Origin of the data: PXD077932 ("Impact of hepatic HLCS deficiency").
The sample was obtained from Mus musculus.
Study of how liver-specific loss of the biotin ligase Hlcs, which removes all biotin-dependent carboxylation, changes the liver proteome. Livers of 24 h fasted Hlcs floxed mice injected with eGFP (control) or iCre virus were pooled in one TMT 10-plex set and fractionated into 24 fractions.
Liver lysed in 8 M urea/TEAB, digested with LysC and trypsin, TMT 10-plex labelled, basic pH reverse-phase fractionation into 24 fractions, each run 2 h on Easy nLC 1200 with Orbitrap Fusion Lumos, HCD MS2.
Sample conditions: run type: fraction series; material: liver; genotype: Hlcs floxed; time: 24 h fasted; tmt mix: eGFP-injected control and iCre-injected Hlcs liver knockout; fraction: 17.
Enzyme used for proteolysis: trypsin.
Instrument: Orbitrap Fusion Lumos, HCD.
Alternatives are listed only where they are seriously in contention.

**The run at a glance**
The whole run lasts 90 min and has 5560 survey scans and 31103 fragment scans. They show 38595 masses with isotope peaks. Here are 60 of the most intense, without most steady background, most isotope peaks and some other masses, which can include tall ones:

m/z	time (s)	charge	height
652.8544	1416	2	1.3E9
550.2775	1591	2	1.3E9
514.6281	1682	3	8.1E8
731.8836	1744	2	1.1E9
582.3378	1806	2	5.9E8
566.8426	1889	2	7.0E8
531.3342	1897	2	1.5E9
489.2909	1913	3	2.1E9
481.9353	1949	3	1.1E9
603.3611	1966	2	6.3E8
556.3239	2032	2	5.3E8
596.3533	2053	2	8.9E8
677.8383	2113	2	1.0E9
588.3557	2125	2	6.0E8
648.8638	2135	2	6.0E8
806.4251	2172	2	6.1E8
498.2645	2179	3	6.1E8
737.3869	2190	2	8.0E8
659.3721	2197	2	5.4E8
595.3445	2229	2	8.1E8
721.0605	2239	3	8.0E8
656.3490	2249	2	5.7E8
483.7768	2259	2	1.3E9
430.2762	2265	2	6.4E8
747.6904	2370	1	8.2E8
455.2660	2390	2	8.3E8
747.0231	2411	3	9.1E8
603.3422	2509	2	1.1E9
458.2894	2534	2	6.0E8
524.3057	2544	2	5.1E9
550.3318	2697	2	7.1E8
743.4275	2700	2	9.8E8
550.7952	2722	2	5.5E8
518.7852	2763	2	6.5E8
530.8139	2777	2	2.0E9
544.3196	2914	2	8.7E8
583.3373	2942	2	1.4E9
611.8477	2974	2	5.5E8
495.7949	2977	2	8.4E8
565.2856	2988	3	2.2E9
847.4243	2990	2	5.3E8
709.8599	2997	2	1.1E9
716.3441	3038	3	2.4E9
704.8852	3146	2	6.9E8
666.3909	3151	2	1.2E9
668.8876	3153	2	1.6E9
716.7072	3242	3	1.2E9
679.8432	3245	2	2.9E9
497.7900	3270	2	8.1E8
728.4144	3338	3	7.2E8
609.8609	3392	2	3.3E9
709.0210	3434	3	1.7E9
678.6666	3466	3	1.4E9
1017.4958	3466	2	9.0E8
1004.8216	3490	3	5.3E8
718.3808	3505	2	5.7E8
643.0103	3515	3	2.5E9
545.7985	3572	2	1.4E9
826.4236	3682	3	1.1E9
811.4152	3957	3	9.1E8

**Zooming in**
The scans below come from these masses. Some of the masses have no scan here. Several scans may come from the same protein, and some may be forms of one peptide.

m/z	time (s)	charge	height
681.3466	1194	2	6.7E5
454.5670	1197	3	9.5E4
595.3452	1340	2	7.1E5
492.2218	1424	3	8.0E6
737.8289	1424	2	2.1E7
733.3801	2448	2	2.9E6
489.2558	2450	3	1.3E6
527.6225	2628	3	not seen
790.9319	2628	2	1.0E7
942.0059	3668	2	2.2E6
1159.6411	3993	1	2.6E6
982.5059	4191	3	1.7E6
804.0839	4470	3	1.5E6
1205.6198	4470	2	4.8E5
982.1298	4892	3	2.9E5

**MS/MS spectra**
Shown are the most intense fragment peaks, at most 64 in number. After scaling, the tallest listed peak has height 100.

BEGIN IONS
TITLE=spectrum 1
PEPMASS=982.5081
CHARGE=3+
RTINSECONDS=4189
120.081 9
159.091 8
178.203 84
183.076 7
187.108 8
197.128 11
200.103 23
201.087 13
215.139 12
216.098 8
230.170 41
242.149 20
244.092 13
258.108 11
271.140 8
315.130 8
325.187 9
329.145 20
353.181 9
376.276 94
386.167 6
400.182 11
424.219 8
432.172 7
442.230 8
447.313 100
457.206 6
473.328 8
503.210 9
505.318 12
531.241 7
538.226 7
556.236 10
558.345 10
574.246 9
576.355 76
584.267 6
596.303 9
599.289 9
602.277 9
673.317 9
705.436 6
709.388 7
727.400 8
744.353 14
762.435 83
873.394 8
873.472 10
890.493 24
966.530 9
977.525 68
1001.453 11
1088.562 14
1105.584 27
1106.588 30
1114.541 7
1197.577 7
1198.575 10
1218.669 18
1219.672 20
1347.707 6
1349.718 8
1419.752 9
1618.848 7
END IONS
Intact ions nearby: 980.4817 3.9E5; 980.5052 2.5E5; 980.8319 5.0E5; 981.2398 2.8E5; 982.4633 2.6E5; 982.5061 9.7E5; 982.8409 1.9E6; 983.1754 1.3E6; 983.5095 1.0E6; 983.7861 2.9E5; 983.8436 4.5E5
Peptide candidates:
  VSTDQAAAEQLTLAQAELQSQWEAK[TMT6plex]: 99%
Identified fragments: 159.09 [immonium W]; 183.08 [AE-H2O internal]; 187.11 [b2]; 197.13 [LT-H2O internal]; 200.10 [QA internal]; 201.09 [AE internal]; 215.14 [LT internal]; 216.10 [QS internal]; 230.17 [intact tag]; 242.15 [QL internal]; 244.09 [DQ internal]; 258.11 [EQ internal]; 271.14 [QAA internal]; 315.13 [DQA internal]; 329.15 [AEQ internal]; 376.28 [y1]; 386.17 [DQAA internal]; 400.18 [AAEQ internal]; 432.17 [STDQ internal]; 442.23 [AEQL internal]; 447.31 [y2]; 531.24 [b5]; 558.35 [y3-H2O]; 576.36 [y3]; 584.27 [b6-H2O]; 602.28 [b6]; 673.32 [b7]; 744.35 [b8]; 762.44 [y4]; 873.39 [b9]; 873.47 [y5-NH3]; 890.49 [y5]; 977.53 [y6]; 1001.45 [b10]; 1088.56 [y7-NH3]; 1105.58 [y7]; 1106.59 [y7 13C]; 1114.54 [b11]; 1197.58 [b12-H2O]; 1198.58 [b12-H2O 13C]; 1218.67 [y8]; 1219.67 [y8 13C]; 1347.71 [y9]

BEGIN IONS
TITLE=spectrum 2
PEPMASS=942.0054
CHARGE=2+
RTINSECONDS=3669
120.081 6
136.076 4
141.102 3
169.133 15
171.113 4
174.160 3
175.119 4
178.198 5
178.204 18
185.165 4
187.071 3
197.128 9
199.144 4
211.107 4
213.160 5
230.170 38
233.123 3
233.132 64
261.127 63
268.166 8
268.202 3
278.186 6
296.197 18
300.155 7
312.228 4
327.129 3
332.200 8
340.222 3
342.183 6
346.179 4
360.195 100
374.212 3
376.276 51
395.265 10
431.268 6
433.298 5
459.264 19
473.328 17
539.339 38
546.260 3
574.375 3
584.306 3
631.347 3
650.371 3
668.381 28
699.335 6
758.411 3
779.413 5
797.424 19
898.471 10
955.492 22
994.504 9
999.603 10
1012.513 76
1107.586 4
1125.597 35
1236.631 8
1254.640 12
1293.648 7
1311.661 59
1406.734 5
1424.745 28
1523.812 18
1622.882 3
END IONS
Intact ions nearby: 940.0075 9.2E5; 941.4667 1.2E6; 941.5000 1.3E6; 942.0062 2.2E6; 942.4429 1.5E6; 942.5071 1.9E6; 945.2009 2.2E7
Peptide candidates:
  M[Oxidation]IVVLGEIGGTEEYK[TMT6plex]: 99%
Identified fragments: 136.08 [immonium Y]; 171.11 [LG internal]; 185.17 [IV-CO internal]; 187.07 [GE internal]; 197.13 [b2-CH4SO]; 199.14 [VV internal]; 213.16 [IV internal]; 230.17 [intact tag]; 233.13 [a2]; 261.13 [b2]; 296.20 [b3-CH4SO]; 300.16 [LGE internal]; 312.23 [IVV internal]; 332.20 [a3]; 342.18 [b3-H2O]; 360.20 [b3]; 376.28 [y1]; 395.27 [b4-CH4SO]; 431.27 [a4]; 459.26 [b4]; 539.34 [y2]; 650.37 [y3-H2O]; 668.38 [y3]; 758.41 [b7]; 779.41 [y4-H2O]; 797.42 [y4]; 898.47 [y5]; 955.49 [y6]; 994.50 [y7-H2O]; 1012.51 [y7]; 1107.59 [y8-H2O]; 1125.60 [y8]; 1236.63 [y9-H2O]; 1254.64 [y9]; 1293.65 [y10-H2O]; 1311.66 [y10]; 1406.73 [y11-H2O]; 1424.75 [y11]; 1523.81 [y12]; 1622.88 [y13]

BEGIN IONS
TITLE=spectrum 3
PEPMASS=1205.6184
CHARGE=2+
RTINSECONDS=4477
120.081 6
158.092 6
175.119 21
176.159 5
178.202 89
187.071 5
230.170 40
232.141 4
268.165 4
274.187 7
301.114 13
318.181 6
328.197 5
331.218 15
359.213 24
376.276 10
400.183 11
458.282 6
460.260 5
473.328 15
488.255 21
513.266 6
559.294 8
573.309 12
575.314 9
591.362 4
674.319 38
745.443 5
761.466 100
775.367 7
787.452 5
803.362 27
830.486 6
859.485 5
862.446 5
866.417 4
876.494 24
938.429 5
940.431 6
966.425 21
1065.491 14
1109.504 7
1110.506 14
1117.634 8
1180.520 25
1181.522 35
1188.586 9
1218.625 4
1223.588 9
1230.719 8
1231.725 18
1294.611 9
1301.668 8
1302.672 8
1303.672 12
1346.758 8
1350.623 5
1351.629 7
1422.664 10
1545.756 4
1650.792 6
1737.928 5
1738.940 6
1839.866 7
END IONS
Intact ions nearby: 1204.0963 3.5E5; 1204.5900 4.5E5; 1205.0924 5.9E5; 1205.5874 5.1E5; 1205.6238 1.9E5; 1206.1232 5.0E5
Peptide candidates:
  [TMT6plex]-EEADEYVDIGALN[Deamidated]GIFVLGR: 99%
Identified fragments: 120.08 [immonium F]; 158.09 [y1-NH3]; 175.12 [y1]; 187.07 [AD internal]; 230.17 [intact tag]; 232.14 [y2]; 318.18 [GIF internal]; 328.20 [y3-NH3]; 331.22 [a1]; 359.21 [b1]; 460.26 [a2]; 488.26 [b2]; 559.29 [b3]; 591.36 [y5]; 674.32 [b4]; 761.47 [y7]; 775.37 [a5]; 803.36 [b5]; 876.49 [y8]; 938.43 [a6]; 966.43 [b6]; 1065.49 [b7]; 1117.63 [y11]; 1180.52 [b8]; 1181.52 [b8 13C]; 1230.72 [y12]; 1350.62 [b10]; 1351.63 [b10 13C]

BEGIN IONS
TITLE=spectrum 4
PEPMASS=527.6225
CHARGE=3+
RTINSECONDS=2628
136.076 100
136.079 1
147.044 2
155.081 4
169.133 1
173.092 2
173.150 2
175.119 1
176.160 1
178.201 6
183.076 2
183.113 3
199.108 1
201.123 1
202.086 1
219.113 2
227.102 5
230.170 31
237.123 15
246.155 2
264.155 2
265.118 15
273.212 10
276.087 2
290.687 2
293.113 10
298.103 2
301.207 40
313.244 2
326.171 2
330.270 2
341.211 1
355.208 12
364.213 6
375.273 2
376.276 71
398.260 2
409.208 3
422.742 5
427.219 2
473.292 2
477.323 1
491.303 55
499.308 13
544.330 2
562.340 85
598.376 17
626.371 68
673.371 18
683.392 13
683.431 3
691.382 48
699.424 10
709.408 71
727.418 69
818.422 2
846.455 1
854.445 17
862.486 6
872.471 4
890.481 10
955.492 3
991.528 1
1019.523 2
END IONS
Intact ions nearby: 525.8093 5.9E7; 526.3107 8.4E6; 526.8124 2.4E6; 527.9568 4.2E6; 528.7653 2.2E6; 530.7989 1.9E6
Peptide candidates:
  [TMT6plex]-APEVTYEADK[TMT6plex]: 99%
Identified fragments: 136.08 [immonium Y]; 183.11 [VT-H2O internal]; 199.11 [PE-CO internal]; 201.12 [VT internal]; 227.10 [PE internal]; 230.17 [intact tag]; 237.12 [TY-CO internal]; 246.16 [y2++]; 265.12 [TY internal]; 273.21 [a1]; 293.11 [YE internal]; 301.21 [b1]; 326.17 [PEV internal]; 376.28 [y1]; 398.26 [b2]; 427.22 [PEVT internal]; 473.29 [y2-H2O]; 491.30 [y2]; 499.31 [a3]; 544.33 [y3-H2O]; 562.34 [y3]; 598.38 [a4]; 626.37 [b4]; 673.37 [y4-H2O]; 691.38 [y4]; 699.42 [a5]; 709.41 [b5-H2O]; 727.42 [b5]; 854.45 [y5]; 862.49 [a6]; 872.47 [b6-H2O]; 890.48 [b6]; 955.49 [y6]; 991.53 [a7]; 1019.52 [b7]

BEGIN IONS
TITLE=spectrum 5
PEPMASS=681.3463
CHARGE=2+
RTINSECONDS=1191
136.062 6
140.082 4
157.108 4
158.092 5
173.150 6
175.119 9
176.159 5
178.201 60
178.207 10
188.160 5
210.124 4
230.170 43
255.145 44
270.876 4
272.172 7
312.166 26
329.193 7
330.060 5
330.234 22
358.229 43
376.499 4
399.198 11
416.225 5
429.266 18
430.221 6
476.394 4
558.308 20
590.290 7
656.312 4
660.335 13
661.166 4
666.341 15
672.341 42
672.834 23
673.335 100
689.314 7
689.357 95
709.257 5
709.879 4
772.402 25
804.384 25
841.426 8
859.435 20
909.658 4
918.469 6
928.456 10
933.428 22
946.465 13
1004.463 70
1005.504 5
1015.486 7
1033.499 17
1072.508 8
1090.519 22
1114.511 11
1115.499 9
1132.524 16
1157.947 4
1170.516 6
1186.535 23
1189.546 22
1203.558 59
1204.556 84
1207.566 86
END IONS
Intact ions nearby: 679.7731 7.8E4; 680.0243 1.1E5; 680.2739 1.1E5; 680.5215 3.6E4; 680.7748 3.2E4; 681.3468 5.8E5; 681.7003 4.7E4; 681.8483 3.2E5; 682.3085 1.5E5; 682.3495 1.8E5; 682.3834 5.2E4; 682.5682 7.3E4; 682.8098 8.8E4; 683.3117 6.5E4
Peptide candidates:
  [TMT6plex]-QAEDVSSSGPR: 99%
Identified fragments: 157.11 [y1-H2O]; 158.09 [y1-NH3]; 175.12 [y1]; 230.17 [intact tag]; 255.15 [y2-NH3]; 272.17 [y2]; 312.17 [y3-NH3]; 329.19 [y3]; 330.23 [a1]; 358.23 [b1]; 399.20 [y4-NH3]; 416.23 [y4]; 429.27 [b2]; 558.31 [b3]; 590.29 [y6]; 656.31 [b4-NH3]; 672.34 [p-H2O++]; 672.83 [p-NH3++]; 673.34 [b4]; 689.36 [y7]; 772.40 [b5]; 804.38 [y8]; 841.43 [b6-H2O]; 859.44 [b6]; 918.47 [a7]; 928.46 [b7-H2O]; 933.43 [y9]; 946.47 [b7]; 1004.46 [y10]; 1005.50 [a8]; 1015.49 [b8-H2O]; 1033.50 [b8]; 1072.51 [b9-H2O]; 1090.52 [b9]

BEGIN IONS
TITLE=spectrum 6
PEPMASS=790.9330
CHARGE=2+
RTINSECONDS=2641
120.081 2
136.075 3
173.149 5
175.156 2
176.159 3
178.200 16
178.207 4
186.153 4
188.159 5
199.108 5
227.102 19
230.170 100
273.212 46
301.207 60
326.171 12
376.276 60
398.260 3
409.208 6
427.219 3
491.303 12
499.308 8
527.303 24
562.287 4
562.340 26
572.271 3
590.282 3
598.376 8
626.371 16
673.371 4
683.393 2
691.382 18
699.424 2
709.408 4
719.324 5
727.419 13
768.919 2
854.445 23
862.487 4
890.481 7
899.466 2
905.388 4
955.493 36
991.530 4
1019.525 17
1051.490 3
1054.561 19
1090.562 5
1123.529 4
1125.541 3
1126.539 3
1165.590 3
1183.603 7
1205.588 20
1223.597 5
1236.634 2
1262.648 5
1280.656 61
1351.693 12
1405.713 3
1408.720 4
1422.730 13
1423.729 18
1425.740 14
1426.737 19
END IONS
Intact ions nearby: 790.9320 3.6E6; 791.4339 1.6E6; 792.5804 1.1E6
The same neutral mass as scan 4, at another charge and at about the same time. Shared peaks include that scan's b6, b7, y1, y2, y3, y4, y5 and y6.
Peptide candidates:
  [TMT6plex]-APEVTYEADK[TMT6plex]: 99%
Identified fragments: 136.08 [immonium Y]; 199.11 [PE-CO internal]; 227.10 [PE internal]; 230.17 [intact tag]; 273.21 [a1]; 301.21 [b1]; 326.17 [PEV internal]; 376.28 [y1]; 398.26 [b2]; 427.22 [PEVT internal]; 491.30 [y2]; 499.31 [a3]; 527.30 [b3]; 562.34 [y3]; 590.28 [PEVTY internal]; 598.38 [a4]; 626.37 [b4]; 673.37 [y4-H2O]; 691.38 [y4]; 699.42 [a5]; 709.41 [b5-H2O]; 719.32 [PEVTYE internal]; 727.42 [b5]; 854.45 [y5]; 862.49 [a6]; 890.48 [b6]; 955.49 [y6]; 991.53 [a7]; 1019.53 [b7]; 1054.56 [y7]; 1090.56 [b8]; 1165.59 [y8-H2O]; 1183.60 [y8]; 1205.59 [b9]; 1262.65 [y9-H2O]; 1280.66 [y9]

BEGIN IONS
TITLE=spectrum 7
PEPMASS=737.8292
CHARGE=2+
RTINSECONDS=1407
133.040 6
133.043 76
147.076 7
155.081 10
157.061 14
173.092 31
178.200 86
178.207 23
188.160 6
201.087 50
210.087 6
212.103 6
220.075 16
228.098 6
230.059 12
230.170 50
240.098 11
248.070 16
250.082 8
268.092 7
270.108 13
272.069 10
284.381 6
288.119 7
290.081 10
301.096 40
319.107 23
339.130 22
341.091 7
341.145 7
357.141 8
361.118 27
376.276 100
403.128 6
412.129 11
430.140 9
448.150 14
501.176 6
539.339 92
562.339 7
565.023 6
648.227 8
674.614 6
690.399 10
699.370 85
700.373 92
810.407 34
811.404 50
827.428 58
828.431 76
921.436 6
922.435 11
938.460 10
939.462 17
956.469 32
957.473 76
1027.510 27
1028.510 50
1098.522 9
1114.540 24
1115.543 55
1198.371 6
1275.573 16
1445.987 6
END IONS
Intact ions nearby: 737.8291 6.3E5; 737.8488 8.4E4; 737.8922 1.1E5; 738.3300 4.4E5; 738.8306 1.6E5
Peptide candidates:
  AEC[Carbamidomethyl]SAEQC[Carbamidomethyl]YK[TMT6plex]: 99%
Identified fragments: 133.04 [immonium C(cam)]; 173.09 [a2]; 201.09 [b2]; 230.17 [intact tag]; 270.11 [SAE-H2O internal]; 288.12 [SAE internal]; 301.10 [C[Carbamidomethyl]SA-H2O internal]; 319.11 [C[Carbamidomethyl]SA internal]; 361.12 [b3]; 376.28 [y1]; 430.14 [b4-H2O]; 448.15 [b4]; 501.18 [b5-H2O]; 539.34 [y2]; 648.23 [b6]; 699.37 [y3]; 810.41 [y4-NH3]; 827.43 [y4]; 938.46 [y5-H2O]; 956.47 [y5]; 1027.51 [y6]; 1114.54 [y7]

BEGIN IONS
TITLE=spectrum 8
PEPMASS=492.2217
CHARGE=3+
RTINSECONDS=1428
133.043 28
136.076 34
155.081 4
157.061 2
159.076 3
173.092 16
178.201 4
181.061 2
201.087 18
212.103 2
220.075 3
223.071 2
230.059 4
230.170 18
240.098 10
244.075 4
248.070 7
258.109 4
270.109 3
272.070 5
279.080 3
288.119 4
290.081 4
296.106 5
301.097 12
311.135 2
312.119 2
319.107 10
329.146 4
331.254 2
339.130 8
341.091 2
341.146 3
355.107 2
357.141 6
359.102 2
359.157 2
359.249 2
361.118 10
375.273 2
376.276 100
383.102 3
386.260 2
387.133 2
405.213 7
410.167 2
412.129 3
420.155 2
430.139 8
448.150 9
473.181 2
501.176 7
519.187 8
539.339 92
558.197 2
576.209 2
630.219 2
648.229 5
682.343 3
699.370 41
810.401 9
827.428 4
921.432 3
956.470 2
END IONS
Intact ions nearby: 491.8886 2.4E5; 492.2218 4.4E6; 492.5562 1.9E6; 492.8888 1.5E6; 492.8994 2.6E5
The same neutral mass as scan 7, in a different charge state and at about the same time. Shared peaks include scan 7's b3, b4, b6, y1, y2, y3, y4 and y5.
Peptide candidates:
  AEC[Carbamidomethyl]SAEQC[Carbamidomethyl]YK[TMT6plex]: 99%
Identified fragments: 133.04 [immonium C(cam)]; 136.08 [immonium Y]; 159.08 [SA internal]; 173.09 [a2]; 201.09 [b2]; 220.08 [C[Carbamidomethyl]S-CO internal]; 230.06 [C[Carbamidomethyl]S-H2O internal]; 230.17 [intact tag]; 240.10 [EQ-H2O internal]; 248.07 [C[Carbamidomethyl]S internal]; 258.11 [EQ internal]; 270.11 [SAE-H2O internal]; 272.07 [EC[Carbamidomethyl]-H2O internal]; 288.12 [SAE internal]; 290.08 [EC[Carbamidomethyl] internal]; 301.10 [C[Carbamidomethyl]SA-H2O internal]; 311.14 [AEQ-H2O internal]; 319.11 [C[Carbamidomethyl]SA internal]; 329.15 [AEQ internal]; 359.25 [y1-NH3]; 361.12 [b3]; 376.28 [y1]; 420.16 [a4]; 430.14 [b4-H2O]; 448.15 [b4]; 501.18 [b5-H2O]; 519.19 [b5]; 539.34 [y2]; 630.22 [b6-H2O]; 648.23 [b6]; 682.34 [y3-NH3]; 699.37 [y3]; 810.40 [y4-NH3]; 827.43 [y4]; 956.47 [y5]

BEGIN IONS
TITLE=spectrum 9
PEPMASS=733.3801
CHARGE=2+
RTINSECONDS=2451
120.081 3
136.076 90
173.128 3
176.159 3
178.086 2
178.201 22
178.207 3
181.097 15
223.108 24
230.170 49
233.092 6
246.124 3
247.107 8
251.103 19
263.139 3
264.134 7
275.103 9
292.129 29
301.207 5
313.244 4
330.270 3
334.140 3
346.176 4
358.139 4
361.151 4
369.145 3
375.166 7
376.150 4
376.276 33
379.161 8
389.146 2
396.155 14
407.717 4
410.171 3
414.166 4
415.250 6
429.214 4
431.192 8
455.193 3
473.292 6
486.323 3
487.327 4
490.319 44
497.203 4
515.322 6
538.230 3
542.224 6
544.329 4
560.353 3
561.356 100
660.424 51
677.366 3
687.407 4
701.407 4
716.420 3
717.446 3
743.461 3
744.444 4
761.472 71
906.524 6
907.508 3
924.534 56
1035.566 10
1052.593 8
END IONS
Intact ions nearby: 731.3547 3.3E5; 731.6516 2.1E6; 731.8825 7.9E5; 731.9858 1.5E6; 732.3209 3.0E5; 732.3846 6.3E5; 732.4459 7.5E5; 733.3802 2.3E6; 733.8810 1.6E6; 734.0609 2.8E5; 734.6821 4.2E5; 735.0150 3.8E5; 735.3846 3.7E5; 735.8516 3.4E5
Peptide candidates:
  YSYQYTVANK[TMT6plex]: 99%
Identified fragments: 136.08 [immonium Y]; 223.11 [a2]; 230.17 [intact tag]; 233.09 [b2-H2O]; 251.10 [b2]; 264.13 [YQ-CO internal]; 292.13 [YQ internal]; 361.15 [SYQ-H2O internal]; 376.28 [y1]; 379.16 [SYQ internal]; 396.16 [b3-H2O]; 414.17 [b3]; 455.19 [YQY internal]; 473.29 [y2-NH3]; 490.32 [y2]; 542.22 [b4]; 544.33 [y3-NH3]; 561.36 [y3]; 660.42 [y4]; 743.46 [y5-H2O]; 744.44 [y5-NH3]; 761.47 [y5]; 906.52 [y6-H2O]; 907.51 [y6-NH3]; 924.53 [y6]; 1035.57 [y7-NH3]; 1052.59 [y7]

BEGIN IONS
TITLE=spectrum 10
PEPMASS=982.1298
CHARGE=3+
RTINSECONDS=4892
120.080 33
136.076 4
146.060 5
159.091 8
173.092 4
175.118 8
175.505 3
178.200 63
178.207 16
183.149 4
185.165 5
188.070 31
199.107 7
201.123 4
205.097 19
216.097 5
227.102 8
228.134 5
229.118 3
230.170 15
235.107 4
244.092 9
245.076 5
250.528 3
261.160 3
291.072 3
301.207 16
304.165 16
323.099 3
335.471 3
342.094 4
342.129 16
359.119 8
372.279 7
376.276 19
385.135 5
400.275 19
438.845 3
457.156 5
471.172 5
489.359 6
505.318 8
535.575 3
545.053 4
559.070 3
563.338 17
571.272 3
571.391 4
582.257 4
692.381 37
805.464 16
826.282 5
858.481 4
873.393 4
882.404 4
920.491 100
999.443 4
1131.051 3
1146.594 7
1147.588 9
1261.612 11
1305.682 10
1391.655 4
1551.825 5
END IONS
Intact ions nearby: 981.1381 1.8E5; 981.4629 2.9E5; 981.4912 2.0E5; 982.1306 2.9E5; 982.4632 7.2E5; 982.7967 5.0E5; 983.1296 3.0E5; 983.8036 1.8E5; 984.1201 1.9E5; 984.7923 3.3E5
Peptide candidates:
  [TMT6plex]-AVYELDPEDESNNGFINEDFIVW: 90%
Identified fragments: 120.08 [immonium F]; 136.08 [immonium Y]; 159.09 [immonium W]; 199.11 [PE-CO internal]; 201.12 [LD-CO internal]; 205.10 [y1]; 216.10 [NE-CO internal]; 227.10 [PE internal]; 228.13 [IN internal]; 229.12 [LD internal]; 230.17 [intact tag]; 244.09 [NE internal]; 245.08 [ED internal]; 261.16 [FI internal]; 301.21 [b1]; 304.17 [y2]; 342.13 [DPE internal]; 359.12 [NED internal]; 372.28 [a2]; 400.28 [b2]; 457.16 [DPED internal]; 471.17 [PEDE internal]; 563.34 [b3]; 692.38 [b4]; 805.46 [b5]; 920.49 [b6]; 1146.59 [b8]; 1147.59 [b8 13C]; 1261.61 [b9]

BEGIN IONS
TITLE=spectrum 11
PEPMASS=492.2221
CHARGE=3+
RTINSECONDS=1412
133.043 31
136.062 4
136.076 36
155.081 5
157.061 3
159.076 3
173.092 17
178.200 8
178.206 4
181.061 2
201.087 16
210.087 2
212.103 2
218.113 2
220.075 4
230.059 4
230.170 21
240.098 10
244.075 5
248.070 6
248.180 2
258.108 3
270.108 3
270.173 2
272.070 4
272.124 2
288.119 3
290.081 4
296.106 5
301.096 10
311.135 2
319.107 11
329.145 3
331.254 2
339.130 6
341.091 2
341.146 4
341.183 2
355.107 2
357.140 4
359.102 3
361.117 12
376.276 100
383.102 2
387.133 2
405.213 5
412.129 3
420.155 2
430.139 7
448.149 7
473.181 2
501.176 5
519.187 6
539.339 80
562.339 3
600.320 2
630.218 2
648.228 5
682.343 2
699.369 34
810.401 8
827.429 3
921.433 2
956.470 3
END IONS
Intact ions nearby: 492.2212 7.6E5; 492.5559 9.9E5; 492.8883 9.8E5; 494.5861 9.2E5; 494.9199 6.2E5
Same neutral mass as scan 7, at another charge and at about the same time. The peaks in common include scan 7's b3, b4, b6, y1, y2, y3, y4 and y5.
Peptide candidates:
  AEC[Carbamidomethyl]SAEQC[Carbamidomethyl]YK[TMT6plex]: 99%
Identified fragments: 133.04 [immonium C(cam)]; 136.08 [immonium Y]; 159.08 [SA internal]; 173.09 [a2]; 201.09 [b2]; 220.08 [C[Carbamidomethyl]S-CO internal]; 230.06 [C[Carbamidomethyl]S-H2O internal]; 230.17 [intact tag]; 240.10 [EQ-H2O internal]; 248.07 [C[Carbamidomethyl]S internal]; 258.11 [EQ internal]; 270.11 [SAE-H2O internal]; 270.17 [y2++]; 272.07 [EC[Carbamidomethyl]-H2O internal]; 288.12 [SAE internal]; 290.08 [EC[Carbamidomethyl] internal]; 301.10 [C[Carbamidomethyl]SA-H2O internal]; 311.14 [AEQ-H2O internal]; 319.11 [C[Carbamidomethyl]SA internal]; 329.15 [AEQ internal]; 361.12 [b3]; 376.28 [y1]; 420.16 [a4]; 430.14 [b4-H2O]; 448.15 [b4]; 501.18 [b5-H2O]; 519.19 [b5]; 539.34 [y2]; 630.22 [b6-H2O]; 648.23 [b6]; 682.34 [y3-NH3]; 699.37 [y3]; 810.40 [y4-NH3]; 827.43 [y4]; 956.47 [y5]

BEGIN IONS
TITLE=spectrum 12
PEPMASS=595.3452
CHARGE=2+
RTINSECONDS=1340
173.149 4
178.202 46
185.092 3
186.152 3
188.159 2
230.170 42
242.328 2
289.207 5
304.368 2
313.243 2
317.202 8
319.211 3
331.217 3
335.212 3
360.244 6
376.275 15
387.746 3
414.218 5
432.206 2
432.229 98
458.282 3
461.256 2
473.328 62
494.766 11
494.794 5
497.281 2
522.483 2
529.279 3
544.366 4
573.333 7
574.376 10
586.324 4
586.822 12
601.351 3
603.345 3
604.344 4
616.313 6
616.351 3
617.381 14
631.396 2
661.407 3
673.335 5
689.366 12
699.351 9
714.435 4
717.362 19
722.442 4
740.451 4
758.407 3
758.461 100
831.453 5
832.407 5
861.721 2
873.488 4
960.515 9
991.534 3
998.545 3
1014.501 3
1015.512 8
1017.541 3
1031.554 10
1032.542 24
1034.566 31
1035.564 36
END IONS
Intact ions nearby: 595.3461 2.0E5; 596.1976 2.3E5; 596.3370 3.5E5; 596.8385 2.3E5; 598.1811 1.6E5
Peptide candidates:
  [TMT6plex]-SDPSTPK[TMT6plex]: 99%
Identified fragments: 185.09 [PS internal]; 230.17 [intact tag]; 289.21 [a1]; 317.20 [b1]; 376.28 [y1]; 414.22 [b2-H2O]; 432.23 [b2]; 473.33 [y2]; 529.28 [b3]; 574.38 [y3]; 616.31 [b4]; 661.41 [y4]; 689.37 [a5]; 699.35 [b5-H2O]; 717.36 [b5]; 740.45 [y5-H2O]; 758.46 [y5]; 873.49 [y6]

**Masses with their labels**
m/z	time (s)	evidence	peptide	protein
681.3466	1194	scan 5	[TMT6plex]-QAEDVSSSGPR	Fkbp15
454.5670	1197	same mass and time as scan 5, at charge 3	[TMT6plex]-QAEDVSSSGPR	Fkbp15
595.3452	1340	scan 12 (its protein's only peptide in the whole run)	[TMT6plex]-SDPSTPK[TMT6plex]	Rsl1d1 (rests on one peptide)
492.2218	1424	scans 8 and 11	AEC[Carbamidomethyl]SAEQC[Carbamidomethyl]YK[TMT6plex]	Me1
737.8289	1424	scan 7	AEC[Carbamidomethyl]SAEQC[Carbamidomethyl]YK[TMT6plex]	Me1
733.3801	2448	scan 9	YSYQYTVANK[TMT6plex]	Ergic1
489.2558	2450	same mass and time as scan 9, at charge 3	YSYQYTVANK[TMT6plex]	Ergic1
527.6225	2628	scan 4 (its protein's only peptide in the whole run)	[TMT6plex]-APEVTYEADK[TMT6plex]	Mrpl38 (rests on one peptide)
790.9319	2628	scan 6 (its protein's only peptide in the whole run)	[TMT6plex]-APEVTYEADK[TMT6plex]	Mrpl38 (rests on one peptide)
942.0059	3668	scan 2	M[Oxidation]IVVLGEIGGTEEYK[TMT6plex]	Acly
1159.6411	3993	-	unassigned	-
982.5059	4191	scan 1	VSTDQAAAEQLTLAQAELQSQWEAK[TMT6plex]	Fkbp15
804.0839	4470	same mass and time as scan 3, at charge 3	[TMT6plex]-EEADEYVDIGALN[Deamidated]GIFVLGR	Acly
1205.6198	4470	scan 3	[TMT6plex]-EEADEYVDIGALN[Deamidated]GIFVLGR	Acly
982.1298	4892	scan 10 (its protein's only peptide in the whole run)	[TMT6plex]-AVYELDPEDESNNGFINEDFIVW	Tmem30a (rests on one peptide)

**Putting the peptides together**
- Scans 1 and 5: 2 peptides of FK506-binding protein 15 (Fkbp15, Q6P9Q6). These scans cover residues 782-806 and 1120-1130 of its 1216 residues.
- Scans 2 and 3: 2 peptides of ATP-citrate synthase (Acly, Q91V92). These scans cover residues 702-716 and 1036-1055 of its 1091 residues.